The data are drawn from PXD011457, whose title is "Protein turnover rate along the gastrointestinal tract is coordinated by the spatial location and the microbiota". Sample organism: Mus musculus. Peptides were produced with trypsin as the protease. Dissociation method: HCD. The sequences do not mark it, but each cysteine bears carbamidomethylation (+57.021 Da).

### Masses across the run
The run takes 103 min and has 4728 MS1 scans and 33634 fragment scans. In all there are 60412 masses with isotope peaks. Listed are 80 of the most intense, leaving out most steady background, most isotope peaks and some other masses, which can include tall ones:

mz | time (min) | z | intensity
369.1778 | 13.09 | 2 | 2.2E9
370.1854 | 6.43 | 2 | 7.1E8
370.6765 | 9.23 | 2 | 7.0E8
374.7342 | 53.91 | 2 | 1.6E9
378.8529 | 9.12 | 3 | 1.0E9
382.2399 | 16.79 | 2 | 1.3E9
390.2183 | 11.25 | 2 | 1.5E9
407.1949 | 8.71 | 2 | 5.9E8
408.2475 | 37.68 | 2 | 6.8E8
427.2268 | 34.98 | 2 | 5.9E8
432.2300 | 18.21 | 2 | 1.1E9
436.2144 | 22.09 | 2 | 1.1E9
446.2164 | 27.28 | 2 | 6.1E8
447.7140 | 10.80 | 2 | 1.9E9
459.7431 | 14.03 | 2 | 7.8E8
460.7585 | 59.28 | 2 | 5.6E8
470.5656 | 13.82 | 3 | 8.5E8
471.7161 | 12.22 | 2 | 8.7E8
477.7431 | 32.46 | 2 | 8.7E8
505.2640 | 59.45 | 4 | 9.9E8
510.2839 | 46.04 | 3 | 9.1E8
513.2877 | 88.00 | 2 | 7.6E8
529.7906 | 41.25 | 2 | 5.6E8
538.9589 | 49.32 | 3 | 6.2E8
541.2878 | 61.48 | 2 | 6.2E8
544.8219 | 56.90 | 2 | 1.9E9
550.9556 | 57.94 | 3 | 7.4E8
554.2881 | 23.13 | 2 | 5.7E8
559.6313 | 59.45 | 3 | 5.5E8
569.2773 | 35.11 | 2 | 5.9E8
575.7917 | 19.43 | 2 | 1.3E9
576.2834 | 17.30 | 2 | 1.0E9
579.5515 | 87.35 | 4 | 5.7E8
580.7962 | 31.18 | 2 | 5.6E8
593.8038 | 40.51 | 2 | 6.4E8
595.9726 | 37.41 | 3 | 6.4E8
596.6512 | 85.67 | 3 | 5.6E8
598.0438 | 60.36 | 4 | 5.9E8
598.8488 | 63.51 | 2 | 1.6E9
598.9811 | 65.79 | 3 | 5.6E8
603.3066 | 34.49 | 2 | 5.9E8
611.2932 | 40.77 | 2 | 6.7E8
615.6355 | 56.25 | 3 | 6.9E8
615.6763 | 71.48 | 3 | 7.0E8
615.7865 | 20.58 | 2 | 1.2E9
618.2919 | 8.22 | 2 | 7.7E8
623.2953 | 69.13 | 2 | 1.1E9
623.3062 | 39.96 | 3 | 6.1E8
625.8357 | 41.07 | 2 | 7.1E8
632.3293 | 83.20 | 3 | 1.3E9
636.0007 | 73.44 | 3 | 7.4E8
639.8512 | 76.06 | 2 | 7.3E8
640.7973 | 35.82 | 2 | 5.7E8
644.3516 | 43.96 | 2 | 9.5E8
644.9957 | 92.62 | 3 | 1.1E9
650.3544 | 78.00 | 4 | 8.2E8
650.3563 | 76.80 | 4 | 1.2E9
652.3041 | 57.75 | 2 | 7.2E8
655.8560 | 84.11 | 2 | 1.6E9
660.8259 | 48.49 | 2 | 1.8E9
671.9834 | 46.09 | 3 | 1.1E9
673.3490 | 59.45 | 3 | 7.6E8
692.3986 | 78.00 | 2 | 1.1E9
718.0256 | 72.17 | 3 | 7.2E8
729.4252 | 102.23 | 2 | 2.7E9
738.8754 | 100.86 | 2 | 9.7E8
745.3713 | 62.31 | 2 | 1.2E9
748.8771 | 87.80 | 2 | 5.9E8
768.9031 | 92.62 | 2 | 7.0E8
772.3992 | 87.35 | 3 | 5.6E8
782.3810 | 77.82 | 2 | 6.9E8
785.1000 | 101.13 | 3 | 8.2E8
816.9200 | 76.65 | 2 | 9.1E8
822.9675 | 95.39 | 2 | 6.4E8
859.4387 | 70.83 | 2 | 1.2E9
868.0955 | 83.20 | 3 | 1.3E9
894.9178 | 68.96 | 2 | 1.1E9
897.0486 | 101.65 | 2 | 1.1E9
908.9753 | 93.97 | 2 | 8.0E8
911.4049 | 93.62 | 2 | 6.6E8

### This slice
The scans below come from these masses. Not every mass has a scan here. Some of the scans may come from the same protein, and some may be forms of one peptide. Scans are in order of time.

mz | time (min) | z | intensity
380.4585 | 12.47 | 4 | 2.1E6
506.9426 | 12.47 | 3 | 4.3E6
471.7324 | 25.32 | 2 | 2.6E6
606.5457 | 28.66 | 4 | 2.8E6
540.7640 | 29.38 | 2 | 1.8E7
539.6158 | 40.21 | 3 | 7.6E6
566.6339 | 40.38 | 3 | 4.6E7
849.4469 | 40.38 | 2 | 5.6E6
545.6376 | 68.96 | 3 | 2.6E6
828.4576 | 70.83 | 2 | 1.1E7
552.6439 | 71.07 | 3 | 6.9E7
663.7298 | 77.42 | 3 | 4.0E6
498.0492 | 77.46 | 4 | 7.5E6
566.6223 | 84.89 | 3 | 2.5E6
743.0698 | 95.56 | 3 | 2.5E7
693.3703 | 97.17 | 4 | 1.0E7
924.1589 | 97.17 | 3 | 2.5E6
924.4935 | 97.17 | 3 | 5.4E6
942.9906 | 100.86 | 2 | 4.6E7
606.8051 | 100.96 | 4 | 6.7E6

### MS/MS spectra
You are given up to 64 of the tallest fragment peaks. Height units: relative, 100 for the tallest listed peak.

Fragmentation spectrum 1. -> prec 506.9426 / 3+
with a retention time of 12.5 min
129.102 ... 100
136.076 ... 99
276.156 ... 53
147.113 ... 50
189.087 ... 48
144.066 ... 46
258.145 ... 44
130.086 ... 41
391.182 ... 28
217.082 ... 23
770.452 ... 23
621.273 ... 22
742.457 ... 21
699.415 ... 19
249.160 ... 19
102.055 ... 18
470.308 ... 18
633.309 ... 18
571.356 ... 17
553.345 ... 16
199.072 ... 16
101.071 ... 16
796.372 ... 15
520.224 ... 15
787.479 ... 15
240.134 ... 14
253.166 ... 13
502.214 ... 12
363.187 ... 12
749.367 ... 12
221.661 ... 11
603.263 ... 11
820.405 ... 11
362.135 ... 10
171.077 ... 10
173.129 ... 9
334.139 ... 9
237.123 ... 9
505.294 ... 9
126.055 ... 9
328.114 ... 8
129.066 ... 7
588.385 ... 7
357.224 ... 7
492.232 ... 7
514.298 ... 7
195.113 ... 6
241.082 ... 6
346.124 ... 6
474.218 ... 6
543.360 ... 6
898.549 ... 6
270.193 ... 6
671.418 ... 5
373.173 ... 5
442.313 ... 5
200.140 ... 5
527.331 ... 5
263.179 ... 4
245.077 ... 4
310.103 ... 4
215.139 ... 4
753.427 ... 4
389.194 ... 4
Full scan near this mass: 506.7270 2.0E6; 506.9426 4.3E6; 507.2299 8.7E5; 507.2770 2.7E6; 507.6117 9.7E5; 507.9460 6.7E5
Candidate peptides: {"LRSLTQAKEESEK": "99%"}
Marked peaks:
129.102 ... 100 y1-H2O
136.076 ... 99 n/a
276.156 ... 53 y2
147.113 ... 50 y1
189.087 ... 48 n/a
144.066 ... 46 n/a
258.145 ... 44 y2-H2O
130.086 ... 41 y1-NH3
391.182 ... 28 n/a
217.082 ... 23 n/a
770.452 ... 23 b7
621.273 ... 22 y5
742.457 ... 21 a7
699.415 ... 19 b6
249.160 ... 19 n/a
102.055 ... 18 imm E
470.308 ... 18 b4
633.309 ... 18 n/a
571.356 ... 17 b5
553.345 ... 16 b5-H2O
199.072 ... 16 n/a
101.071 ... 16 imm Q
796.372 ... 15 n/a
520.224 ... 15 n/a
787.479 ... 15 n/a
240.134 ... 14 n/a
253.166 ... 13 b2-NH3
502.214 ... 12 n/a
363.187 ... 12 y3
749.367 ... 12 y6
221.661 ... 11 n/a
603.263 ... 11 y5-H2O
820.405 ... 11 y7
362.135 ... 10 n/a
171.077 ... 10 n/a
173.129 ... 9 n/a
334.139 ... 9 n/a
237.123 ... 9 n/a
505.294 ... 9 b9-H2O(2+)
126.055 ... 9 n/a
328.114 ... 8 int EES-H2O
129.066 ... 7 n/a
588.385 ... 7 n/a
357.224 ... 7 b3
492.232 ... 7 y4
514.298 ... 7 b9(2+)
195.113 ... 6 n/a
241.082 ... 6 n/a
346.124 ... 6 int EES
474.218 ... 6 y4-H2O
543.360 ... 6 a5
898.549 ... 6 b8
270.193 ... 6 b2
671.418 ... 5 a6
373.173 ... 5 n/a
442.313 ... 5 a4
200.140 ... 5 n/a
527.331 ... 5 n/a
263.179 ... 4 n/a
245.077 ... 4 n/a
310.103 ... 4 n/a
215.139 ... 4 n/a
753.427 ... 4 b7-NH3
389.194 ... 4 n/a

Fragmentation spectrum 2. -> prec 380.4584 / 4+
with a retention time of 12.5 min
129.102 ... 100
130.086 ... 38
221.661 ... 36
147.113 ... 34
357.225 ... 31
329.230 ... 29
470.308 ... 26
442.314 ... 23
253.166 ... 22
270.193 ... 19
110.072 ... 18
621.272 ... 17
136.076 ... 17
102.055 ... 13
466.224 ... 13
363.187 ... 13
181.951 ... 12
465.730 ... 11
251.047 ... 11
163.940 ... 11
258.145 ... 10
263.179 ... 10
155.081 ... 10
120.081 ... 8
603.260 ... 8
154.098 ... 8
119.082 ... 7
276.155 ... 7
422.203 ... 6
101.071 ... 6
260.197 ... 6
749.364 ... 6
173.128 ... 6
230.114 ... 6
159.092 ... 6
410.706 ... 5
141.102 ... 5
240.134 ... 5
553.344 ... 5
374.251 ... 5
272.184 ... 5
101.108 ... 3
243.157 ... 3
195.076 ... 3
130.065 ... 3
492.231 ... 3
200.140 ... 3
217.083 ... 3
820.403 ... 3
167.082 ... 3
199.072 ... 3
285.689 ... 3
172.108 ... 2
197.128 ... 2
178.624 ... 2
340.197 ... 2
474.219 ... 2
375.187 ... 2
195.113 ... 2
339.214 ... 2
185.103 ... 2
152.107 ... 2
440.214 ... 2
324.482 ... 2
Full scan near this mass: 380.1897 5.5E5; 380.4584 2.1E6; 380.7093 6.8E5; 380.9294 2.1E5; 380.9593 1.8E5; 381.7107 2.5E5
Same neutral mass as scan 1, at another charge and at about the same time. Shared peaks include scan 1's b4, y1, y2, y3, y4, y5, y6 and y7.
Candidate peptides: {"LRSLTQAKEESEK": "99%"}
Marked peaks:
129.102 ... 100 y1-H2O
130.086 ... 38 y1-NH3
221.661 ... 36 n/a
147.113 ... 34 y1
357.225 ... 31 b3
329.230 ... 29 a3
470.308 ... 26 b4
442.314 ... 23 a4
253.166 ... 22 b2-NH3
270.193 ... 19 b2
110.072 ... 18 n/a
621.272 ... 17 y5
136.076 ... 17 n/a
102.055 ... 13 imm E
466.224 ... 13 y8-NH3(2+)
363.187 ... 13 y3
181.951 ... 12 n/a
465.730 ... 11 y8-H2O(2+)
251.047 ... 11 n/a
163.940 ... 11 n/a
258.145 ... 10 y2-H2O
263.179 ... 10 n/a
155.081 ... 10 n/a
120.081 ... 8 n/a
603.260 ... 8 y5-H2O
154.098 ... 8 n/a
119.082 ... 7 n/a
276.155 ... 7 y2
422.203 ... 6 n/a
101.071 ... 6 imm Q
260.197 ... 6 n/a
749.364 ... 6 y6
173.128 ... 6 n/a
230.114 ... 6 int TQ
159.092 ... 6 n/a
410.706 ... 5 y7(2+)
141.102 ... 5 n/a
240.134 ... 5 n/a
553.344 ... 5 b5-H2O
374.251 ... 5 n/a
272.184 ... 5 n/a
101.108 ... 3 imm K
243.157 ... 3 n/a
195.076 ... 3 n/a
130.065 ... 3 n/a
492.231 ... 3 y4
200.140 ... 3 int AK
217.083 ... 3 int ES
820.403 ... 3 y7
167.082 ... 3 n/a
199.072 ... 3 int ES-H2O
285.689 ... 3 n/a
172.108 ... 2 n/a
197.128 ... 2 n/a
178.624 ... 2 n/a
340.197 ... 2 b3-NH3
474.219 ... 2 y4-H2O
375.187 ... 2 y6(2+)
195.113 ... 2 n/a
339.214 ... 2 b3-H2O
185.103 ... 2 n/a
152.107 ... 2 n/a
440.214 ... 2 n/a
324.482 ... 2 n/a

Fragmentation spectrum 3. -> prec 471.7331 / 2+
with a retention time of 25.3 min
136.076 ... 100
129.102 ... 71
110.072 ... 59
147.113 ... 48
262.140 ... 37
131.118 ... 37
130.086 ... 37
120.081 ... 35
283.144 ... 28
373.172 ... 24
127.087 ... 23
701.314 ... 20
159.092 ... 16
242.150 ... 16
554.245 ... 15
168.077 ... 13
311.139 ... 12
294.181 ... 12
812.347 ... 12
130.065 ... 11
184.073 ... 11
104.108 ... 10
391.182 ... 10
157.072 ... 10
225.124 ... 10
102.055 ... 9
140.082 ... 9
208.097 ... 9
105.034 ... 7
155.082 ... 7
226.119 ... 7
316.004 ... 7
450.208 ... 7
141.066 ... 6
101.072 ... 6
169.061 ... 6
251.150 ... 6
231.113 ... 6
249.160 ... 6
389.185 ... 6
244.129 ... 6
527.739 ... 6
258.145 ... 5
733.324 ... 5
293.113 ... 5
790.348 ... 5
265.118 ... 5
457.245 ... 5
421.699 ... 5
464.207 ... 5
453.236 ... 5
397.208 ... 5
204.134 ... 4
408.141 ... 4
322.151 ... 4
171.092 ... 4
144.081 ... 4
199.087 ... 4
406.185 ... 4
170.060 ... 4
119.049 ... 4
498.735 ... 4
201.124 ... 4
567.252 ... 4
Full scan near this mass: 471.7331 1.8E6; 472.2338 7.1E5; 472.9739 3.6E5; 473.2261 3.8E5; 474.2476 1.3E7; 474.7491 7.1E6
Candidate peptides: {"LQFYEDK": "99%"}
Marked peaks:
136.076 ... 100 imm Y
129.102 ... 71 y1-H2O
110.072 ... 59 n/a
147.113 ... 48 y1
262.140 ... 37 y2
131.118 ... 37 n/a
130.086 ... 37 y1-NH3
120.081 ... 35 imm F
283.144 ... 28 int FY-CO
373.172 ... 24 y3-H2O
127.087 ... 23 n/a
701.314 ... 20 y5
159.092 ... 16 n/a
242.150 ... 16 b2
554.245 ... 15 y4
168.077 ... 13 n/a
311.139 ... 12 int FY
294.181 ... 12 n/a
812.347 ... 12 y6-NH3
130.065 ... 11 n/a
184.073 ... 11 n/a
104.108 ... 10 n/a
391.182 ... 10 y3
157.072 ... 10 n/a
225.124 ... 10 b2-NH3
102.055 ... 9 imm E
140.082 ... 9 n/a
208.097 ... 9 n/a
105.034 ... 7 n/a
155.082 ... 7 n/a
226.119 ... 7 n/a
316.004 ... 7 n/a
450.208 ... 7 n/a
141.066 ... 6 n/a
101.072 ... 6 imm Q
169.061 ... 6 n/a
251.150 ... 6 n/a
231.113 ... 6 n/a
249.160 ... 6 n/a
389.185 ... 6 n/a
244.129 ... 6 y2-H2O
527.739 ... 6 n/a
258.145 ... 5 n/a
733.324 ... 5 n/a
293.113 ... 5 int YE
790.348 ... 5 n/a
265.118 ... 5 int YE-CO
457.245 ... 5 n/a
421.699 ... 5 n/a
464.207 ... 5 n/a
453.236 ... 5 n/a
397.208 ... 5 n/a
204.134 ... 4 n/a
408.141 ... 4 int YED
322.151 ... 4 n/a
171.092 ... 4 n/a
144.081 ... 4 n/a
199.087 ... 4 n/a
406.185 ... 4 y6-H2O(2+)
170.060 ... 4 n/a
119.049 ... 4 n/a
498.735 ... 4 n/a
201.124 ... 4 n/a
567.252 ... 4 n/a

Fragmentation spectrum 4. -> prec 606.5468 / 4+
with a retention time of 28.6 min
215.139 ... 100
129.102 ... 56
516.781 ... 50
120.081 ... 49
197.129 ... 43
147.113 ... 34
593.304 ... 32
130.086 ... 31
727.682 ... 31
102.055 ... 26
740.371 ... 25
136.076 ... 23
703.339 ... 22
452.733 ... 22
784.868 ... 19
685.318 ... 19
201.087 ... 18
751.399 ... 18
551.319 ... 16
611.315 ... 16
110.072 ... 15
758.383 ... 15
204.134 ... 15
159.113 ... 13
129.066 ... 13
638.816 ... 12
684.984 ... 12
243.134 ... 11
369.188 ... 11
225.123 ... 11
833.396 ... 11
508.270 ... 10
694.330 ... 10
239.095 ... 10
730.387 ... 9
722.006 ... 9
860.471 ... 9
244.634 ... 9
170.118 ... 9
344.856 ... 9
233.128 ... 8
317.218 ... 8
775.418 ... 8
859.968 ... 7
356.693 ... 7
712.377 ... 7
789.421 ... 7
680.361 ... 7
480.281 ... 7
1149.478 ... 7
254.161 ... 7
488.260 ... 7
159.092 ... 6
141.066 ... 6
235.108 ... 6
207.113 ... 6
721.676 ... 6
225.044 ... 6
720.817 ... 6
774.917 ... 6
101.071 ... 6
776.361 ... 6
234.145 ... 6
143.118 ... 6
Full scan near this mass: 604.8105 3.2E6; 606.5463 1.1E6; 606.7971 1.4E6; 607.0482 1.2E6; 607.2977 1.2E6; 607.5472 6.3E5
Candidate peptides: {"ELPRDFPYEEDSRPRSQSSK": "99%"}
Marked peaks:
215.139 ... 100 a2
129.102 ... 56 y1-H2O
516.781 ... 50 y9(2+)
120.081 ... 49 imm F
197.129 ... 43 n/a
147.113 ... 34 y1
593.304 ... 32 b5-H2O
130.086 ... 31 y1-NH3
727.682 ... 31 y18(3+)
102.055 ... 26 a1
740.371 ... 25 b6-H2O
136.076 ... 23 imm Y
703.339 ... 22 y12(2+)
452.733 ... 22 n/a
784.868 ... 19 y13(2+)
685.318 ... 19 n/a
201.087 ... 18 n/a
751.399 ... 18 n/a
551.319 ... 16 n/a
611.315 ... 16 b5
110.072 ... 15 n/a
758.383 ... 15 b6
204.134 ... 15 n/a
159.113 ... 13 n/a
129.066 ... 13 n/a
638.816 ... 12 y11(2+)
684.984 ... 12 n/a
243.134 ... 11 b2
369.188 ... 11 int PRD
225.123 ... 11 y4(2+)
833.396 ... 11 y14(2+)
508.270 ... 10 y9-NH3(2+)
694.330 ... 10 y12-H2O(2+)
239.095 ... 10 n/a
730.387 ... 9 a6
722.006 ... 9 n/a
860.471 ... 9 n/a
244.634 ... 9 n/a
170.118 ... 9 n/a
344.856 ... 9 y9(3+)
233.128 ... 8 n/a
317.218 ... 8 n/a
775.418 ... 8 n/a
859.968 ... 7 n/a
356.693 ... 7 n/a
712.377 ... 7 n/a
789.421 ... 7 y7
680.361 ... 7 n/a
480.281 ... 7 n/a
1149.478 ... 7 n/a
254.161 ... 7 int PR
488.260 ... 7 n/a
159.092 ... 6 n/a
141.066 ... 6 n/a
235.108 ... 6 n/a
207.113 ... 6 n/a
721.676 ... 6 n/a
225.044 ... 6 n/a
720.817 ... 6 n/a
774.917 ... 6 n/a
101.071 ... 6 imm Q
776.361 ... 6 y13-NH3(2+)
234.145 ... 6 y2
143.118 ... 6 n/a

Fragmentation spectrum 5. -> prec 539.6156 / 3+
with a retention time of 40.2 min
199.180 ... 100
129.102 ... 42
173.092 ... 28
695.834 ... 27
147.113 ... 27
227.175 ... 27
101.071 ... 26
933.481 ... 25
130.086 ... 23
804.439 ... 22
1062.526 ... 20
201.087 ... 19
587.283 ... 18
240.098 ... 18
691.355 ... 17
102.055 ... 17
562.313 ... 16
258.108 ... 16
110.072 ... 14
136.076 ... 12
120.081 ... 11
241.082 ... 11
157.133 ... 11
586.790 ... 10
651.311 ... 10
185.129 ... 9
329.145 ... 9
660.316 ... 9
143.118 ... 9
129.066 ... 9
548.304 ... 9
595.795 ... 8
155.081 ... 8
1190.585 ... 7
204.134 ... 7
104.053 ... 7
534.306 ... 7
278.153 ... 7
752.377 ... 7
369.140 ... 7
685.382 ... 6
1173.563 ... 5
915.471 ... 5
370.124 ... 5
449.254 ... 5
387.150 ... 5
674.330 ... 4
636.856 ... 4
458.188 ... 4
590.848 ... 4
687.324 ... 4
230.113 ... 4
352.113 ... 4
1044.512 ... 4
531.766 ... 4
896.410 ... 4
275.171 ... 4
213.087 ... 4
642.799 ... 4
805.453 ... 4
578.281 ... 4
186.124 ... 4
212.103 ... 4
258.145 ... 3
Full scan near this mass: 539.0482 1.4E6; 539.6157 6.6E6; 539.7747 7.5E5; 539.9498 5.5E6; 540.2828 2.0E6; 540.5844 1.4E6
Candidate peptides: {"LLAEQEELERQMK": "99%"}
Marked peaks:
199.180 ... 100 a2
129.102 ... 42 y1-H2O
173.092 ... 28 int AE-CO
695.834 ... 27 y11(2+)
147.113 ... 27 y1
227.175 ... 27 b2
101.071 ... 26 imm Q
933.481 ... 25 y7
130.086 ... 23 y1-NH3
804.439 ... 22 y6
1062.526 ... 20 y8
201.087 ... 19 int AE
587.283 ... 18 y9-NH3(2+)
240.098 ... 18 int EQ-H2O
691.355 ... 17 y5
102.055 ... 17 imm E
562.313 ... 16 y4
258.108 ... 16 int EQ
110.072 ... 14 n/a
136.076 ... 12 n/a
120.081 ... 11 n/a
241.082 ... 11 n/a
157.133 ... 11 int LA-CO
586.790 ... 10 y9-H2O(2+)
651.311 ... 10 y10-H2O(2+)
185.129 ... 9 int LA
329.145 ... 9 int AEQ
660.316 ... 9 y10(2+)
143.118 ... 9 n/a
129.066 ... 9 n/a
548.304 ... 9 n/a
595.795 ... 8 y9(2+)
155.081 ... 8 n/a
1190.585 ... 7 y9
204.134 ... 7 n/a
104.053 ... 7 imm M
534.306 ... 7 n/a
278.153 ... 7 y2
752.377 ... 7 y12(2+)
369.140 ... 7 int EQE-H2O
685.382 ... 6 n/a
1173.563 ... 5 y9-NH3
915.471 ... 5 y7-H2O
370.124 ... 5 n/a
449.254 ... 5 n/a
387.150 ... 5 int EQE
674.330 ... 4 y5-NH3
636.856 ... 4 n/a
458.188 ... 4 int AEQE
590.848 ... 4 n/a
687.324 ... 4 y11-NH3(2+)
230.113 ... 4 int EQ-CO
352.113 ... 4 n/a
1044.512 ... 4 y8-H2O
531.766 ... 4 y8(2+)
896.410 ... 4 n/a
275.171 ... 4 n/a
213.087 ... 4 n/a
642.799 ... 4 n/a
805.453 ... 4 n/a
578.281 ... 4 n/a
186.124 ... 4 n/a
212.103 ... 4 n/a
258.145 ... 3 n/a

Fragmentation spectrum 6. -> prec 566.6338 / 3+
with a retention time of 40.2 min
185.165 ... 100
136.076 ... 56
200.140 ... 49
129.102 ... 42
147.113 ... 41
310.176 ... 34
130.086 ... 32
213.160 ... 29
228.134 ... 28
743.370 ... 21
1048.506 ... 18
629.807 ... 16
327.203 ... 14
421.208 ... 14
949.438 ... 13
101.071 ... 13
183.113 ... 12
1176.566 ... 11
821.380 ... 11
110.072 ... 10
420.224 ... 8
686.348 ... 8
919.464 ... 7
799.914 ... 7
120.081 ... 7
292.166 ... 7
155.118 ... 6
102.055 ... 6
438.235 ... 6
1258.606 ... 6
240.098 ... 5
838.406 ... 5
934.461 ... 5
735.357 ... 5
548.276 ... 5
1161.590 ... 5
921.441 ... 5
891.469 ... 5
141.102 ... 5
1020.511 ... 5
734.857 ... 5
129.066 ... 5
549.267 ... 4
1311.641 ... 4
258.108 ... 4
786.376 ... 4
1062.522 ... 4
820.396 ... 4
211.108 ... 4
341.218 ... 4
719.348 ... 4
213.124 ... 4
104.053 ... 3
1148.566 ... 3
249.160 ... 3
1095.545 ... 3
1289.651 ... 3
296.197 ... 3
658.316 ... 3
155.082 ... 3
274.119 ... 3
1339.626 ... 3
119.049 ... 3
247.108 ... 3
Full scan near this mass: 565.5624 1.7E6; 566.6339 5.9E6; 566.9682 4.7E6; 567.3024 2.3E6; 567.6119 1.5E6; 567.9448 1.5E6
Candidate peptides: {"VLNIYGRDTVEQYK": "99%"}
Marked peaks:
185.165 ... 100 a2
136.076 ... 56 imm Y
200.140 ... 49 int LN-CO
129.102 ... 42 y1-H2O
147.113 ... 41 y1
310.176 ... 34 y2
130.086 ... 32 y1-NH3
213.160 ... 29 b2
228.134 ... 28 int LN
743.370 ... 21 y12(2+)
1048.506 ... 18 n/a
629.807 ... 16 y10(2+)
327.203 ... 14 b3
421.208 ... 14 y3-NH3
949.438 ... 13 n/a
101.071 ... 13 imm Q
183.113 ... 12 n/a
1176.566 ... 11 n/a
821.380 ... 11 n/a
110.072 ... 10 n/a
420.224 ... 8 y3-H2O
686.348 ... 8 y11(2+)
919.464 ... 7 n/a
799.914 ... 7 y13(2+)
120.081 ... 7 n/a
292.166 ... 7 y2-H2O
155.118 ... 6 n/a
102.055 ... 6 imm E
438.235 ... 6 y3
1258.606 ... 6 y10
240.098 ... 5 int EQ-H2O
838.406 ... 5 n/a
934.461 ... 5 n/a
735.357 ... 5 y12-NH3(2+) iso1
548.276 ... 5 y9(2+)
1161.590 ... 5 n/a
921.441 ... 5 n/a
891.469 ... 5 n/a
141.102 ... 5 n/a
1020.511 ... 5 y8-H2O
734.857 ... 5 y12-NH3(2+)
129.066 ... 5 n/a
549.267 ... 4 y4-H2O
1311.641 ... 4 n/a
258.108 ... 4 int EQ
786.376 ... 4 n/a
1062.522 ... 4 n/a
820.396 ... 4 n/a
211.108 ... 4 y3-NH3(2+)
341.218 ... 4 int LNI
719.348 ... 4 n/a
213.124 ... 4 n/a
104.053 ... 3 n/a
1148.566 ... 3 n/a
249.160 ... 3 n/a
1095.545 ... 3 y9
1289.651 ... 3 n/a
296.197 ... 3 n/a
658.316 ... 3 n/a
155.082 ... 3 n/a
274.119 ... 3 n/a
1339.626 ... 3 n/a
119.049 ... 3 n/a
247.108 ... 3 n/a

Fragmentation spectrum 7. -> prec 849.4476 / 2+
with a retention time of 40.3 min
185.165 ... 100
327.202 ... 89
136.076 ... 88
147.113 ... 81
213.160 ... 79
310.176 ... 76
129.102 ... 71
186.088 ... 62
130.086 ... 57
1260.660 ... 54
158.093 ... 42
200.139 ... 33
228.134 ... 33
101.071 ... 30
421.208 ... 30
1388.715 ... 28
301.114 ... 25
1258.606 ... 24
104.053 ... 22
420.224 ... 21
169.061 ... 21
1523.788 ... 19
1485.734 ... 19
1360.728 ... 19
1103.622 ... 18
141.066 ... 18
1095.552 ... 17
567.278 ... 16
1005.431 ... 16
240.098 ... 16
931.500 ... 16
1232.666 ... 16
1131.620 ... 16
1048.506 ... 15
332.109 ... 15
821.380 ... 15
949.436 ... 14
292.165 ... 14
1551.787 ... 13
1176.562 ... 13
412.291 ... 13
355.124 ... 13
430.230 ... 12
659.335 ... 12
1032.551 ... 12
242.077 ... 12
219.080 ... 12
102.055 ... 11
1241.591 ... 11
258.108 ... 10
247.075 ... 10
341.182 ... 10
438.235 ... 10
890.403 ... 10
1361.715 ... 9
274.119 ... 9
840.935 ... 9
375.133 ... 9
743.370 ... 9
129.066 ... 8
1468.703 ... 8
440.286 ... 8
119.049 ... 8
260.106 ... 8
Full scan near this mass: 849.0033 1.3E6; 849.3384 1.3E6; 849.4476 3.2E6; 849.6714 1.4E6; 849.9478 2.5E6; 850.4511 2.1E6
Same neutral mass as scan 6, in a different charge state and at about the same time. Recurring here: scan 6's b2, b3, y1, y2, y3, y9, y10 and y12(2+).
Candidate peptides: {"VLNIYGRDTVEQYK": "99%"}
Marked peaks:
185.165 ... 100 a2
327.202 ... 89 b3
136.076 ... 88 imm Y
147.113 ... 81 y1
213.160 ... 79 b2
310.176 ... 76 y2
129.102 ... 71 y1-H2O
186.088 ... 62 n/a
130.086 ... 57 y1-NH3
1260.660 ... 54 b11
158.093 ... 42 n/a
200.139 ... 33 int LN-CO
228.134 ... 33 int LN
101.071 ... 30 imm Q
421.208 ... 30 y3-NH3
1388.715 ... 28 b12
301.114 ... 25 n/a
1258.606 ... 24 y10
104.053 ... 22 n/a
420.224 ... 21 y3-H2O
169.061 ... 21 n/a
1523.788 ... 19 a13
1485.734 ... 19 y12
1360.728 ... 19 a12
1103.622 ... 18 a10
141.066 ... 18 n/a
1095.552 ... 17 y9
567.278 ... 16 y4
1005.431 ... 16 n/a
240.098 ... 16 int EQ-H2O
931.500 ... 16 b8
1232.666 ... 16 a11
1131.620 ... 16 b10
1048.506 ... 15 n/a
332.109 ... 15 n/a
821.380 ... 15 n/a
949.436 ... 14 n/a
292.165 ... 14 y2-H2O
1551.787 ... 13 b13
1176.562 ... 13 n/a
412.291 ... 13 a4
355.124 ... 13 n/a
430.230 ... 12 n/a
659.335 ... 12 n/a
1032.551 ... 12 b9
242.077 ... 12 n/a
219.080 ... 12 n/a
102.055 ... 11 imm E
1241.591 ... 11 y10-NH3
258.108 ... 10 int EQ
247.075 ... 10 n/a
341.182 ... 10 n/a
438.235 ... 10 y3
890.403 ... 10 n/a
1361.715 ... 9 n/a
274.119 ... 9 n/a
840.935 ... 9 p-NH3(2+)
375.133 ... 9 n/a
743.370 ... 9 y12(2+)
129.066 ... 8 n/a
1468.703 ... 8 y12-NH3
440.286 ... 8 b4
119.049 ... 8 n/a
260.106 ... 8 n/a

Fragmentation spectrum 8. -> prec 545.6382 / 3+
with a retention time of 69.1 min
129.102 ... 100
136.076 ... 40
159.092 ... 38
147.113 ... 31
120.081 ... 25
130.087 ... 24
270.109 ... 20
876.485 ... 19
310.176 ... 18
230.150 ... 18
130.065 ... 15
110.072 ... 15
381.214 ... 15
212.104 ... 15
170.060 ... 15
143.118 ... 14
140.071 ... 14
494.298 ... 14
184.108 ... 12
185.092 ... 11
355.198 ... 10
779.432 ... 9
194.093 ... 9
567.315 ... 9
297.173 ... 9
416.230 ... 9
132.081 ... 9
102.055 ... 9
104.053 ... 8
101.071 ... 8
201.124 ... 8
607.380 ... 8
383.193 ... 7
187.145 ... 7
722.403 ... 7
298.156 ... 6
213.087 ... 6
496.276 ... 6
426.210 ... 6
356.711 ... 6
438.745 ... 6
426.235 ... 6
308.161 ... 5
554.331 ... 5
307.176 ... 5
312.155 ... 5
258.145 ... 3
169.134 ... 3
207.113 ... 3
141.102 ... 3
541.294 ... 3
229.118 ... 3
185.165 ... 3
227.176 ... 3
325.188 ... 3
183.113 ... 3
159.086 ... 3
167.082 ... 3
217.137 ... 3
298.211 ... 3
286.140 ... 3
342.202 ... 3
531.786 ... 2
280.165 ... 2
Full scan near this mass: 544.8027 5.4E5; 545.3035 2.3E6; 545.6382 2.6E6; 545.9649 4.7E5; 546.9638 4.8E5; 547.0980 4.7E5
Candidate peptides: {"QTITKWPGDILAYK at M+1": "99%"}
Marked peaks:
129.102 ... 100 y1-H2O
136.076 ... 40 imm Y
159.092 ... 38 imm W
147.113 ... 31 y1
120.081 ... 25 n/a
130.087 ... 24 y1-NH3
270.109 ... 20 int PGD
876.485 ... 19 y8
310.176 ... 18 y2
230.150 ... 18 n/a
130.065 ... 15 n/a
110.072 ... 15 n/a
381.214 ... 15 y3
212.104 ... 15 b2-H2O
170.060 ... 15 n/a
143.118 ... 14 n/a
140.071 ... 14 n/a
494.298 ... 14 y4
184.108 ... 12 n/a
185.092 ... 11 n/a
355.198 ... 10 n/a
779.432 ... 9 y7
194.093 ... 9 n/a
567.315 ... 9 int PGDILA
297.173 ... 9 n/a
416.230 ... 9 int TKW
132.081 ... 9 n/a
102.055 ... 9 n/a
104.053 ... 8 n/a
101.071 ... 8 a1
201.124 ... 8 n/a
607.380 ... 8 y5
383.193 ... 7 int PGDI
187.145 ... 7 n/a
722.403 ... 7 y6
298.156 ... 6 n/a
213.087 ... 6 b2-NH3
496.276 ... 6 int PGDIL
426.210 ... 6 n/a
356.711 ... 6 n/a
438.745 ... 6 y8(2+)
426.235 ... 6 b4-H2O
308.161 ... 5 n/a
554.331 ... 5 b5-H2O
307.176 ... 5 n/a
312.155 ... 5 n/a
258.145 ... 3 n/a
169.134 ... 3 n/a
207.113 ... 3 n/a
141.102 ... 3 n/a
541.294 ... 3 n/a
229.118 ... 3 n/a
185.165 ... 3 n/a
227.176 ... 3 n/a
325.188 ... 3 b3-H2O
183.113 ... 3 n/a
159.086 ... 3 n/a
167.082 ... 3 n/a
217.137 ... 3 n/a
298.211 ... 3 int ILA
286.140 ... 3 int GDI
342.202 ... 3 int DIL
531.786 ... 2 y9(2+)
280.165 ... 2 n/a

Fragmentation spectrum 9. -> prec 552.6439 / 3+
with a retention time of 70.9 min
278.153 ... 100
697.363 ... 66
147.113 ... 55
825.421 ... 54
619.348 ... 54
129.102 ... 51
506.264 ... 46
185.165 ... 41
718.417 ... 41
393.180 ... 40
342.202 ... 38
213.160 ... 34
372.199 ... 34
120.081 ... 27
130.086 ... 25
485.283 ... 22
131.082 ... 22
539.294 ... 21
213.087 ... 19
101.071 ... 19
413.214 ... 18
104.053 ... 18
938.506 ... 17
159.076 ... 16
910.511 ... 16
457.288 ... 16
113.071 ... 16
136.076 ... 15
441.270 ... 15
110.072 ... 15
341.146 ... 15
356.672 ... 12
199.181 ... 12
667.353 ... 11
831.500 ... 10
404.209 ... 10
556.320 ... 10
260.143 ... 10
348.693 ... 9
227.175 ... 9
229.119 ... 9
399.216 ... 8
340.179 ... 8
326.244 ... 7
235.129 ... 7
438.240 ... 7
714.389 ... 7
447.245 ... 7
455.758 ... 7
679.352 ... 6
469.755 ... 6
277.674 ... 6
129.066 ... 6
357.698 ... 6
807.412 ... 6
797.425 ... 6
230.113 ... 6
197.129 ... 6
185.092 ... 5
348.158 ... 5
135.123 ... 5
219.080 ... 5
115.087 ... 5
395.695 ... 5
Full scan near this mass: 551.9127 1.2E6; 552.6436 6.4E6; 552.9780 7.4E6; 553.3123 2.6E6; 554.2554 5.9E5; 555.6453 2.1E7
Candidate peptides: {"GTGRIPDQLVILDMK": "99%"}
Marked peaks:
278.153 ... 100 y2
697.363 ... 66 b7
147.113 ... 55 y1
825.421 ... 54 b8
619.348 ... 54 y5
129.102 ... 51 y1-H2O
506.264 ... 46 y4
185.165 ... 41 int LV-CO
718.417 ... 41 y6
393.180 ... 40 y3
342.202 ... 38 int ILD
213.160 ... 34 int LV
372.199 ... 34 b4
120.081 ... 27 n/a
130.086 ... 25 y1-NH3
485.283 ... 22 b5
131.082 ... 22 a2
539.294 ... 21 n/a
213.087 ... 19 int PD
101.071 ... 19 imm Q
413.214 ... 18 b8(2+)
104.053 ... 18 imm M
938.506 ... 17 b9
159.076 ... 16 b2
910.511 ... 16 a9
457.288 ... 16 a5
113.071 ... 16 n/a
136.076 ... 15 n/a
441.270 ... 15 int VILD
110.072 ... 15 n/a
341.146 ... 15 int PDQ
356.672 ... 12 n/a
199.181 ... 12 int IL-CO
667.353 ... 11 n/a
831.500 ... 10 y7
404.209 ... 10 b8-H2O(2+)
556.320 ... 10 n/a
260.143 ... 10 y2-H2O
348.693 ... 9 n/a
227.175 ... 9 int IL
229.119 ... 9 int LD
399.216 ... 8 n/a
340.179 ... 8 b7-H2O(2+)
326.244 ... 7 int LVI
235.129 ... 7 n/a
438.240 ... 7 n/a
714.389 ... 7 n/a
447.245 ... 7 n/a
455.758 ... 7 n/a
679.352 ... 6 b7-H2O
469.755 ... 6 b9(2+)
277.674 ... 6 n/a
129.066 ... 6 n/a
357.698 ... 6 n/a
807.412 ... 6 b8-H2O
797.425 ... 6 a8
230.113 ... 6 n/a
197.129 ... 6 n/a
185.092 ... 5 int PD-CO
348.158 ... 5 n/a
135.123 ... 5 n/a
219.080 ... 5 n/a
115.087 ... 5 n/a
395.695 ... 5 n/a

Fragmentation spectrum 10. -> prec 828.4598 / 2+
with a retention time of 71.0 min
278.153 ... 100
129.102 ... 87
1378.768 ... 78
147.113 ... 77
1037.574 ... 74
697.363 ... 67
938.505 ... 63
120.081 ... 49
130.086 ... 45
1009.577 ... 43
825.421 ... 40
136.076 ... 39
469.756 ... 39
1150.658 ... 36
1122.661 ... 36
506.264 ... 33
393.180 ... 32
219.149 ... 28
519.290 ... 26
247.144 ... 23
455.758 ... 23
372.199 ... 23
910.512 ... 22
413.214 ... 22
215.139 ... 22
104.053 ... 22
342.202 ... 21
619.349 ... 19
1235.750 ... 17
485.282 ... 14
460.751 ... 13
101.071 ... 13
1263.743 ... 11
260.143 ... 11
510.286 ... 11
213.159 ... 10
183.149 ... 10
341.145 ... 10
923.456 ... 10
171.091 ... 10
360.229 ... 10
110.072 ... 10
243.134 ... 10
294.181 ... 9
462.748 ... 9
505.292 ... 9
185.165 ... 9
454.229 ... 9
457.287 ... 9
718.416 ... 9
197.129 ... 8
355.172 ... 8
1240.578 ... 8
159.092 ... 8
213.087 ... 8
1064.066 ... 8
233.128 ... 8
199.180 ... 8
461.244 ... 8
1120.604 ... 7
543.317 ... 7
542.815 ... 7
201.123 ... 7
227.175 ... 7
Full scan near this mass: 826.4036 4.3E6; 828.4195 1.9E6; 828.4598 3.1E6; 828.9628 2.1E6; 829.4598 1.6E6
Same neutral mass as scan 9, in a different charge state and at about the same time. Shared peaks include scan 9's b9, b9(2+), y1, y2, y3, y4, y5 and y6.
Candidate peptides: {"GTGRIPDQLVILDMK": "99%"}
Marked peaks:
278.153 ... 100 y2
129.102 ... 87 y1-H2O
1378.768 ... 78 b13
147.113 ... 77 y1
1037.574 ... 74 b10
697.363 ... 67 b7
938.505 ... 63 b9
120.081 ... 49 n/a
130.086 ... 45 y1-NH3
1009.577 ... 43 a10
825.421 ... 40 b8
136.076 ... 39 n/a
469.756 ... 39 b9(2+)
1150.658 ... 36 b11
1122.661 ... 36 a11
506.264 ... 33 y4
393.180 ... 32 y3
219.149 ... 28 n/a
519.290 ... 26 b10(2+)
247.144 ... 23 n/a
455.758 ... 23 n/a
372.199 ... 23 b4
910.512 ... 22 a9
413.214 ... 22 b8(2+)
215.139 ... 22 n/a
104.053 ... 22 imm M
342.202 ... 21 int ILD
619.349 ... 19 y5
1235.750 ... 17 a12
485.282 ... 14 b5
460.751 ... 13 b9-H2O(2+)
101.071 ... 13 imm Q
1263.743 ... 11 b12
260.143 ... 11 y2-H2O
510.286 ... 11 b10-H2O(2+)
213.159 ... 10 int LV
183.149 ... 10 n/a
341.145 ... 10 int PDQ
923.456 ... 10 n/a
171.091 ... 10 n/a
360.229 ... 10 n/a
110.072 ... 10 n/a
243.134 ... 10 n/a
294.181 ... 9 n/a
462.748 ... 9 n/a
505.292 ... 9 n/a
185.165 ... 9 int LV-CO
454.229 ... 9 int IPDQ
457.287 ... 9 a5
718.416 ... 9 y6
197.129 ... 8 n/a
355.172 ... 8 b4-NH3
1240.578 ... 8 n/a
159.092 ... 8 n/a
213.087 ... 8 int PD
1064.066 ... 8 n/a
233.128 ... 8 n/a
199.180 ... 8 int IL-CO
461.244 ... 8 b9-NH3(2+)
1120.604 ... 7 n/a
543.317 ... 7 n/a
542.815 ... 7 n/a
201.123 ... 7 n/a
227.175 ... 7 int IL

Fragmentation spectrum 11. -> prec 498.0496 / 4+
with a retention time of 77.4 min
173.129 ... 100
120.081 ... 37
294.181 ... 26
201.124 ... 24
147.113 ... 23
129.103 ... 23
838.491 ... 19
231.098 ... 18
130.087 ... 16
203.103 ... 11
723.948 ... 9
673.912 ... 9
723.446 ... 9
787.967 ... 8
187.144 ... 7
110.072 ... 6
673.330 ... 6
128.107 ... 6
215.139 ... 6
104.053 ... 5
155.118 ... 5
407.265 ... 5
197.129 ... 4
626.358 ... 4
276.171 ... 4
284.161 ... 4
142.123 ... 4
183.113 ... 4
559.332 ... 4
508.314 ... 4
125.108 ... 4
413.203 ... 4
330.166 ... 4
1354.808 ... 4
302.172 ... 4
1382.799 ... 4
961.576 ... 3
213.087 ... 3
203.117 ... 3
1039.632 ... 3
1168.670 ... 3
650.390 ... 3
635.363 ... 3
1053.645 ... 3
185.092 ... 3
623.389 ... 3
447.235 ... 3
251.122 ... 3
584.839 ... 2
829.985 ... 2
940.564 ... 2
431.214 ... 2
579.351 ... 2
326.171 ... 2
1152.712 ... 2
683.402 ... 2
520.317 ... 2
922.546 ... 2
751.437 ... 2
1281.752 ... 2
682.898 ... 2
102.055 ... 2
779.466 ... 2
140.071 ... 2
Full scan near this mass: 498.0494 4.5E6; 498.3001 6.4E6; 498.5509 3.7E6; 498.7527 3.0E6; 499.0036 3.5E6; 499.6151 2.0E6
Candidate peptides: {"LSITEVTKRPLTAATLFK": "99%"}
Marked peaks:
173.129 ... 100 a2
120.081 ... 37 imm F
294.181 ... 26 y2
201.124 ... 24 b2
147.113 ... 23 y1
129.103 ... 23 y1-H2O
838.491 ... 19 y15(2+)
231.098 ... 18 int TE
130.087 ... 16 y1-NH3
203.103 ... 11 int TE-CO
723.948 ... 9 y13(2+) iso1
673.912 ... 9 y12(2+)
723.446 ... 9 y13(2+)
787.967 ... 8 y14(2+)
187.144 ... 7 int IT-CO
110.072 ... 6 n/a
673.330 ... 6 n/a
128.107 ... 6 n/a
215.139 ... 6 int IT
104.053 ... 5 n/a
155.118 ... 5 n/a
407.265 ... 5 y3
197.129 ... 4 int IT-H2O
626.358 ... 4 n/a
276.171 ... 4 y2-H2O
284.161 ... 4 int SIT-H2O
142.123 ... 4 n/a
183.113 ... 4 b2-H2O
559.332 ... 4 n/a
508.314 ... 4 y4
125.108 ... 4 n/a
413.203 ... 4 n/a
330.166 ... 4 int TEV
1354.808 ... 4 n/a
302.172 ... 4 int SIT
1382.799 ... 4 n/a
961.576 ... 3 y9
213.087 ... 3 int TE-H2O
203.117 ... 3 n/a
1039.632 ... 3 n/a
1168.670 ... 3 n/a
650.390 ... 3 y6
635.363 ... 3 n/a
1053.645 ... 3 n/a
185.092 ... 3 n/a
623.389 ... 3 y11(2+)
447.235 ... 3 n/a
251.122 ... 3 n/a
584.839 ... 2 n/a
829.985 ... 2 y15-NH3(2+)
940.564 ... 2 n/a
431.214 ... 2 int SITE
579.351 ... 2 y5
326.171 ... 2 n/a
1152.712 ... 2 n/a
683.402 ... 2 n/a
520.317 ... 2 n/a
922.546 ... 2 n/a
751.437 ... 2 y7
1281.752 ... 2 n/a
682.898 ... 2 n/a
102.055 ... 2 imm E
779.466 ... 2 n/a
140.071 ... 2 n/a

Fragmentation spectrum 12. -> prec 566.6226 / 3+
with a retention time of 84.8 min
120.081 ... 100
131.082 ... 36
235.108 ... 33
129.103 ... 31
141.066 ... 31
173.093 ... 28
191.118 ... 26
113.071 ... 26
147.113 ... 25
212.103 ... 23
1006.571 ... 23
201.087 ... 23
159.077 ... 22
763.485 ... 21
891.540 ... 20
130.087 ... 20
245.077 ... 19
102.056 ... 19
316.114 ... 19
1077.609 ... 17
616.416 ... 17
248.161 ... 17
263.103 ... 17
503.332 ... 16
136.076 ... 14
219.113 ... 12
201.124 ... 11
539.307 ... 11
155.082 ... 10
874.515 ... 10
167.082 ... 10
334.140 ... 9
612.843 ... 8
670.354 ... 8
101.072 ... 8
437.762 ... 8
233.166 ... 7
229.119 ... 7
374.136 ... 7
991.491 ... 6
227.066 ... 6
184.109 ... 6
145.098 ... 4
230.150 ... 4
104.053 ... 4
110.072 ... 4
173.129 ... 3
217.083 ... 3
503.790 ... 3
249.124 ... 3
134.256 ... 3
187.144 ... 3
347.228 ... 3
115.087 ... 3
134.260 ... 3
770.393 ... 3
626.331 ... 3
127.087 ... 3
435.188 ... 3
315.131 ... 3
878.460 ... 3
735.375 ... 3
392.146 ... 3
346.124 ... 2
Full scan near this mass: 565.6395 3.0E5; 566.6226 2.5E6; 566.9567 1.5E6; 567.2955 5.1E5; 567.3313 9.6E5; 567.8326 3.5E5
Candidate peptides: {"GTAEDFADQFLRVTK": "99%"}
Marked peaks:
120.081 ... 100 imm F
131.082 ... 36 a2
235.108 ... 33 int DF-CO
129.103 ... 31 y1-H2O
141.066 ... 31 b2-H2O
173.093 ... 28 int TA
191.118 ... 26 int FA-CO
113.071 ... 26 n/a
147.113 ... 25 y1
212.103 ... 23 b3-H2O
1006.571 ... 23 y8
201.087 ... 23 int AE
159.077 ... 22 b2
763.485 ... 21 y6
891.540 ... 20 y7
130.087 ... 20 y1-NH3
245.077 ... 19 int ED
102.056 ... 19 imm E
316.114 ... 19 int AED
1077.609 ... 17 y9
616.416 ... 17 y5
248.161 ... 17 y2
263.103 ... 17 int DF
503.332 ... 16 y4
136.076 ... 14 n/a
219.113 ... 12 int FA
201.124 ... 11 int VT
539.307 ... 11 y9(2+)
155.082 ... 10 int TA-H2O
874.515 ... 10 y7-NH3
167.082 ... 10 n/a
334.140 ... 9 int DFA
612.843 ... 8 y10(2+)
670.354 ... 8 y11(2+)
101.072 ... 8 imm Q
437.762 ... 8 y7-NH3(2+)
233.166 ... 7 n/a
229.119 ... 7 n/a
374.136 ... 7 int EDF-H2O
991.491 ... 6 n/a
227.066 ... 6 int ED-H2O
184.109 ... 6 n/a
145.098 ... 4 int TA-CO
230.150 ... 4 y2-H2O
104.053 ... 4 n/a
110.072 ... 4 n/a
173.129 ... 3 int VT-CO
217.083 ... 3 int ED-CO
503.790 ... 3 y8(2+)
249.124 ... 3 n/a
134.256 ... 3 n/a
187.144 ... 3 n/a
347.228 ... 3 y3
115.087 ... 3 n/a
134.260 ... 3 n/a
770.393 ... 3 y13(2+)
626.331 ... 3 n/a
127.087 ... 3 n/a
435.188 ... 3 n/a
315.131 ... 3 int ADQ
878.460 ... 3 n/a
735.375 ... 3 n/a
392.146 ... 3 int EDF
346.124 ... 2 n/a

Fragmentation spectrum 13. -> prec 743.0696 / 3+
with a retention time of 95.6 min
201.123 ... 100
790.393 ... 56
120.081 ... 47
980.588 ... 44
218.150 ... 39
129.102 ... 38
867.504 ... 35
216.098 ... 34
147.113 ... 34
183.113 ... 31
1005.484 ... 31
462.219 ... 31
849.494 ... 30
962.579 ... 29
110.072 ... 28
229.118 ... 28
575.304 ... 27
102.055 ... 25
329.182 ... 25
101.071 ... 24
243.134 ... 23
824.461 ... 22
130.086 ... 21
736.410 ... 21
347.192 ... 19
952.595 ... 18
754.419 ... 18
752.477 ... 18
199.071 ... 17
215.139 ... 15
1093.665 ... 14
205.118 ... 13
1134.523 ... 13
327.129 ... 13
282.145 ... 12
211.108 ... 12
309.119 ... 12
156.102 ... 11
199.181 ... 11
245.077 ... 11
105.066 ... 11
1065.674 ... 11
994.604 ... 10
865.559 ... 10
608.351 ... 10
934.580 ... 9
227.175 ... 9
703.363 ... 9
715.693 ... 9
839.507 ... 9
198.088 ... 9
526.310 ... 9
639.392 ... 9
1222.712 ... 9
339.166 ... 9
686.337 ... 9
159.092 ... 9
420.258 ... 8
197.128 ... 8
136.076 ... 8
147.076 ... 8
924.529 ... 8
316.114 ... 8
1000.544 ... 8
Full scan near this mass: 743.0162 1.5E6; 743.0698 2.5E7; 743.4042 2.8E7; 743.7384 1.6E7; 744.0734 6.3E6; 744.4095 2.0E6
Candidate peptides: {"EVAGLRQLLLESQSQLDEAK": "99%"}
Marked peaks:
201.123 ... 100 a2
790.393 ... 56 y7
120.081 ... 47 n/a
980.588 ... 44 b9
218.150 ... 39 y2
129.102 ... 38 y1-H2O
867.504 ... 35 b8
216.098 ... 34 int SQ
147.113 ... 34 y1
183.113 ... 31 n/a
1005.484 ... 31 y9
462.219 ... 31 y4
849.494 ... 30 b8-H2O
962.579 ... 29 b9-H2O
110.072 ... 28 n/a
229.118 ... 28 b2
575.304 ... 27 y5
102.055 ... 25 a1
329.182 ... 25 y3-H2O
101.071 ... 24 imm Q
243.134 ... 23 int LE
824.461 ... 22 n/a
130.086 ... 21 y1-NH3
736.410 ... 21 b7-H2O
347.192 ... 19 y3
952.595 ... 18 a9
754.419 ... 18 b7
752.477 ... 18 n/a
199.071 ... 17 n/a
215.139 ... 15 int LE-CO
1093.665 ... 14 b10
205.118 ... 13 n/a
1134.523 ... 13 y10
327.129 ... 13 n/a
282.145 ... 12 b3-H2O
211.108 ... 12 b2-H2O
309.119 ... 12 n/a
156.102 ... 11 n/a
199.181 ... 11 int LL-CO
245.077 ... 11 int DE
105.066 ... 11 n/a
1065.674 ... 11 a10
994.604 ... 10 n/a
865.559 ... 10 n/a
608.351 ... 10 b6-H2O
934.580 ... 9 n/a
227.175 ... 9 int LL
703.363 ... 9 y6
715.693 ... 9 n/a
839.507 ... 9 a8
198.088 ... 9 int SQ-H2O
526.310 ... 9 n/a
639.392 ... 9 n/a
1222.712 ... 9 b11
339.166 ... 9 b4-H2O
686.337 ... 9 y6-NH3
159.092 ... 9 n/a
420.258 ... 8 n/a
197.128 ... 8 n/a
136.076 ... 8 n/a
147.076 ... 8 n/a
924.529 ... 8 n/a
316.114 ... 8 int DEA
1000.544 ... 8 n/a

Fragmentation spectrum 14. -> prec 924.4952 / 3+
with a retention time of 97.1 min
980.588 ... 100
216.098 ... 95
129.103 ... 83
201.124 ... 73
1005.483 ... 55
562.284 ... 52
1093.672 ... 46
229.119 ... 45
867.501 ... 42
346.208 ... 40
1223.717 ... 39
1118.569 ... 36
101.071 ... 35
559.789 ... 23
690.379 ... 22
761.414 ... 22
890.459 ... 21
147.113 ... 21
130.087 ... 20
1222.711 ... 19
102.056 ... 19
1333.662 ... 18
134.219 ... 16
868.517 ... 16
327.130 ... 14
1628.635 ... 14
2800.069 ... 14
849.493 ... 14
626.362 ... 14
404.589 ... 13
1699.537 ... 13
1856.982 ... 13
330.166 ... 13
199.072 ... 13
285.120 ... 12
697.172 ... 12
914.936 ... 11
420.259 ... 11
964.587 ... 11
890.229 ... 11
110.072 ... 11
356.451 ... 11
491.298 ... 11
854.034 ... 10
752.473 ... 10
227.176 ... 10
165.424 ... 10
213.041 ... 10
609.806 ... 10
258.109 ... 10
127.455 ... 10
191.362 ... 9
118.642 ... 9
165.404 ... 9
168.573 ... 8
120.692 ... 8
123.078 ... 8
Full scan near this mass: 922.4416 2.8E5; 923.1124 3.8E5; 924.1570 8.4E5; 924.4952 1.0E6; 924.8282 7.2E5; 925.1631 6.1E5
Candidate peptides: {"EVAGLRQLLLESQSQLDEAKSEAQK at M+1": "99%"}
Marked peaks:
980.588 ... 100 b9
216.098 ... 95 int SQ
129.103 ... 83 y1-H2O
201.124 ... 73 a2
1005.483 ... 55 y9
562.284 ... 52 y5
1093.672 ... 46 b10
229.119 ... 45 b2
867.501 ... 42 b8
346.208 ... 40 y3
1223.717 ... 39 b11 iso1
1118.569 ... 36 y10
101.071 ... 35 imm Q
559.789 ... 23 y10(2+)
690.379 ... 22 y6
761.414 ... 22 y7
890.459 ... 21 y8
147.113 ... 21 y1
130.087 ... 20 y1-NH3
1222.711 ... 19 b11
102.056 ... 19 a1
1333.662 ... 18 y12
134.219 ... 16 n/a
868.517 ... 16 n/a
327.130 ... 14 n/a
1628.635 ... 14 n/a
2800.069 ... 14 n/a
849.493 ... 14 b8-H2O
626.362 ... 14 b6
404.589 ... 13 n/a
1699.537 ... 13 n/a
1856.982 ... 13 n/a
330.166 ... 13 int LES
199.072 ... 13 n/a
285.120 ... 12 n/a
697.172 ... 12 n/a
914.936 ... 11 n/a
420.259 ... 11 n/a
964.587 ... 11 n/a
890.229 ... 11 n/a
110.072 ... 11 n/a
356.451 ... 11 n/a
491.298 ... 11 n/a
854.034 ... 10 n/a
752.473 ... 10 n/a
227.176 ... 10 int LL
165.424 ... 10 n/a
213.041 ... 10 n/a
609.806 ... 10 n/a
258.109 ... 10 n/a
127.455 ... 10 n/a
191.362 ... 9 n/a
118.642 ... 9 n/a
165.404 ... 9 n/a
168.573 ... 8 n/a
120.692 ... 8 n/a
123.078 ... 8 n/a

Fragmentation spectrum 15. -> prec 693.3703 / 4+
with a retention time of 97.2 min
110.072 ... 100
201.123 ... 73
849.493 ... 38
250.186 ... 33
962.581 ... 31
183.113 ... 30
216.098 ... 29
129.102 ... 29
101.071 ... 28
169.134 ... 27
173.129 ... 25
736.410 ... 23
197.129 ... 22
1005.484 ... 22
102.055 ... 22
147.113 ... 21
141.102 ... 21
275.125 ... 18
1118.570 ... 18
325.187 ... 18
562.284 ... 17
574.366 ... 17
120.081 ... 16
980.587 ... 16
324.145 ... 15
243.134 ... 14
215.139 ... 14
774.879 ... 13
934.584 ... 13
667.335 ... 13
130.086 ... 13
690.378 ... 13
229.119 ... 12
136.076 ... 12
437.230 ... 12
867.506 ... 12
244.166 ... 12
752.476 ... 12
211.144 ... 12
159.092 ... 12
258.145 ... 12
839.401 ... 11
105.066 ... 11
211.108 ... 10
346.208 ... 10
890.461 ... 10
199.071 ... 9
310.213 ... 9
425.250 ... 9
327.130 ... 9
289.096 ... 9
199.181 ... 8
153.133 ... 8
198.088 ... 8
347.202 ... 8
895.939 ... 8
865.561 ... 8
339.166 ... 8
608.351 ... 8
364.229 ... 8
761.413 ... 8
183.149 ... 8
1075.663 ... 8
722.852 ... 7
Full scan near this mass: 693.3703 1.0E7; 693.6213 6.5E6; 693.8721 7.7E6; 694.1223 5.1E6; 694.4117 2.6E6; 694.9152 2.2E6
Compared with scan 13, this peptide measures about 543.27 Da heavier. Shared peaks include scan 13's b2, b8, b9 and y1. Moved by the same mass: that scan's y2 to 761.413 (y7 here), y3 to 890.461 (y8 here), y4 to 1005.484 (y9 here), y5 to 1118.570 (y10 here).
Candidate peptides: {"EVAGLRQLLLESQSQLDEAKSEAQK": "99%"}
Marked peaks:
110.072 ... 100 n/a
201.123 ... 73 a2
849.493 ... 38 b8-H2O
250.186 ... 33 n/a
962.581 ... 31 b9-H2O
183.113 ... 30 n/a
216.098 ... 29 int SQ
129.102 ... 29 y1-H2O
101.071 ... 28 imm Q
169.134 ... 27 n/a
173.129 ... 25 n/a
736.410 ... 23 b7-H2O
197.129 ... 22 n/a
1005.484 ... 22 y9
102.055 ... 22 a1
147.113 ... 21 y1
141.102 ... 21 n/a
275.125 ... 18 n/a
1118.570 ... 18 y10
325.187 ... 18 n/a
562.284 ... 17 y5
574.366 ... 17 n/a
120.081 ... 16 n/a
980.587 ... 16 b9
324.145 ... 15 n/a
243.134 ... 14 int LE
215.139 ... 14 int LE-CO
774.879 ... 13 y14(2+)
934.584 ... 13 n/a
667.335 ... 13 y12(2+)
130.086 ... 13 y1-NH3
690.378 ... 13 y6
229.119 ... 12 b2
136.076 ... 12 n/a
437.230 ... 12 n/a
867.506 ... 12 b8
244.166 ... 12 n/a
752.476 ... 12 n/a
211.144 ... 12 n/a
159.092 ... 12 n/a
258.145 ... 12 y2-NH3
839.401 ... 11 y15(2+)
105.066 ... 11 n/a
211.108 ... 10 b2-H2O
346.208 ... 10 y3
890.461 ... 10 y8
199.071 ... 9 n/a
310.213 ... 9 n/a
425.250 ... 9 b8-H2O(2+)
327.130 ... 9 n/a
289.096 ... 9 n/a
199.181 ... 8 n/a
153.133 ... 8 n/a
198.088 ... 8 int SQ-H2O
347.202 ... 8 n/a
895.939 ... 8 y16(2+)
865.561 ... 8 n/a
339.166 ... 8 b4-H2O
608.351 ... 8 b6-H2O
364.229 ... 8 n/a
761.413 ... 8 y7
183.149 ... 8 n/a
1075.663 ... 8 b10-H2O
722.852 ... 7 y13-NH3(2+)

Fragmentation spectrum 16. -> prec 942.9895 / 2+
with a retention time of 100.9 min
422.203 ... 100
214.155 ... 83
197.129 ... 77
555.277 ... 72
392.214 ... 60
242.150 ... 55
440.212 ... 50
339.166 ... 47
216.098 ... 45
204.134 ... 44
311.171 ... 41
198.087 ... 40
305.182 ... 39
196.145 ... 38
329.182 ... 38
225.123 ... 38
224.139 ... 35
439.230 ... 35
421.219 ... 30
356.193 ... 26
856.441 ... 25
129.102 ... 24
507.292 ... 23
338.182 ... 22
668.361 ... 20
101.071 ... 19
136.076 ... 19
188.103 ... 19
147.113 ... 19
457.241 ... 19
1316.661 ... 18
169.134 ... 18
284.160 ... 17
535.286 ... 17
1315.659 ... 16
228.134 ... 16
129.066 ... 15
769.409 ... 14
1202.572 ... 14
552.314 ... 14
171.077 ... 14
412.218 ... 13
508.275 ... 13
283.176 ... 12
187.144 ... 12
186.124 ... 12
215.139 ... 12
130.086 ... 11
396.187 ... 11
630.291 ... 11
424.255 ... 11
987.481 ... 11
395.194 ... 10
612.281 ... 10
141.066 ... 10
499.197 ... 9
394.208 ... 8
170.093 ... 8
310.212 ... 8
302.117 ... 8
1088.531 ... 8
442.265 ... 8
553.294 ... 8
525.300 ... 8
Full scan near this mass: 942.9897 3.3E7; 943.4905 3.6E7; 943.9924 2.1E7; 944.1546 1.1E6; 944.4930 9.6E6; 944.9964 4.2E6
Candidate peptides: {"QLNTILNTMSTIYSTGK": "99%"}
Marked peaks:
422.203 ... 100 n/a
214.155 ... 83 a2
197.129 ... 77 int TI-H2O
555.277 ... 72 y5
392.214 ... 60 y4
242.150 ... 55 b2
440.212 ... 50 b4-NH3
339.166 ... 47 b3-NH3
216.098 ... 45 int NT
204.134 ... 44 y2
311.171 ... 41 int LNT-H2O
198.087 ... 40 int NT-H2O
305.182 ... 39 y3
196.145 ... 38 n/a
329.182 ... 38 int LNT
225.123 ... 38 b2-NH3
224.139 ... 35 b2-H2O
439.230 ... 35 b4-H2O
421.219 ... 30 n/a
356.193 ... 26 b3
856.441 ... 25 y8
129.102 ... 24 y1-H2O
507.292 ... 23 n/a
338.182 ... 22 b3-H2O
668.361 ... 20 y6
101.071 ... 19 a1
136.076 ... 19 imm Y
188.103 ... 19 int NT-CO
147.113 ... 19 y1
457.241 ... 19 b4
1316.661 ... 18 y12 iso1
169.134 ... 18 n/a
284.160 ... 17 n/a
535.286 ... 17 n/a
1315.659 ... 16 y12
228.134 ... 16 int LN
129.066 ... 15 n/a
769.409 ... 14 y7
1202.572 ... 14 y11
552.314 ... 14 b5-H2O
171.077 ... 14 n/a
412.218 ... 13 n/a
508.275 ... 13 n/a
283.176 ... 12 n/a
187.144 ... 12 int TI-CO
186.124 ... 12 y2-H2O
215.139 ... 12 int TI
130.086 ... 11 y1-NH3
396.187 ... 11 n/a
630.291 ... 11 n/a
424.255 ... 11 n/a
987.481 ... 11 y9
395.194 ... 10 n/a
612.281 ... 10 n/a
141.066 ... 10 n/a
499.197 ... 9 n/a
394.208 ... 8 n/a
170.093 ... 8 n/a
310.212 ... 8 n/a
302.117 ... 8 n/a
1088.531 ... 8 y10
442.265 ... 8 int LNTI
553.294 ... 8 b5-NH3
525.300 ... 8 n/a

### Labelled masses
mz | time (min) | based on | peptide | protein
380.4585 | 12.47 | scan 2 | LRSLTQAKEESEK | Rrbp1
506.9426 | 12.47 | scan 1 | LRSLTQAKEESEK | Rrbp1
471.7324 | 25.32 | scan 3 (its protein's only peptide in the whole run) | LQFYEDK | Jak2 (rests on one peptide)
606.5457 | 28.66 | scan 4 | ELPRDFPYEEDSRPRSQSSK | Rbm17
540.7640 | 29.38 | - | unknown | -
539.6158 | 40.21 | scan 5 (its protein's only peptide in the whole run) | LLAEQEELERQMK | Swap70 (rests on one peptide)
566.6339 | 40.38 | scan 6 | VLNIYGRDTVEQYK | Myo1d
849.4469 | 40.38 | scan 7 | VLNIYGRDTVEQYK | Myo1d
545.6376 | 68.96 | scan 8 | QTITKWPGDILAYK at M+1 | Abcf2
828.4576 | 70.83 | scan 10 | GTGRIPDQLVILDMK | Tmed10
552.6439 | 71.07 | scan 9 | GTGRIPDQLVILDMK | Tmed10
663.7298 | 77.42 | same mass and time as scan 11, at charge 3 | LSITEVTKRPLTAATLFK | Myo1d
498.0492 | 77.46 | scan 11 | LSITEVTKRPLTAATLFK | Myo1d
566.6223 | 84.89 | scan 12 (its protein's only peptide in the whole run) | GTAEDFADQFLRVTK | Surf4 (rests on one peptide)
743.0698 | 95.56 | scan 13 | EVAGLRQLLLESQSQLDEAK | Rrbp1
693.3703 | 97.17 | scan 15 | EVAGLRQLLLESQSQLDEAKSEAQK | Rrbp1
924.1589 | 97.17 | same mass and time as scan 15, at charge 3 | EVAGLRQLLLESQSQLDEAKSEAQK | Rrbp1
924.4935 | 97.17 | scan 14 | EVAGLRQLLLESQSQLDEAKSEAQK at M+1 | Rrbp1
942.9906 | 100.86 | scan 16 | QLNTILNTMSTIYSTGK | Ace2
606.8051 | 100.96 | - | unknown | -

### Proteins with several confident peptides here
- Scans 1, 2, 13, 14 and 15: 3 peptides of Ribosome-binding protein 1 (Rrbp1, Q99PL5). These scans cover residues 1242-1254 and 1421-1445 of its 1605 residues.
- Scans 6, 7 and 11: 2 peptides of Unconventional myosin-Id (Myo1d, Q5SYD0). These scans cover residues 54-67 and 552-569 of its 1006 residues.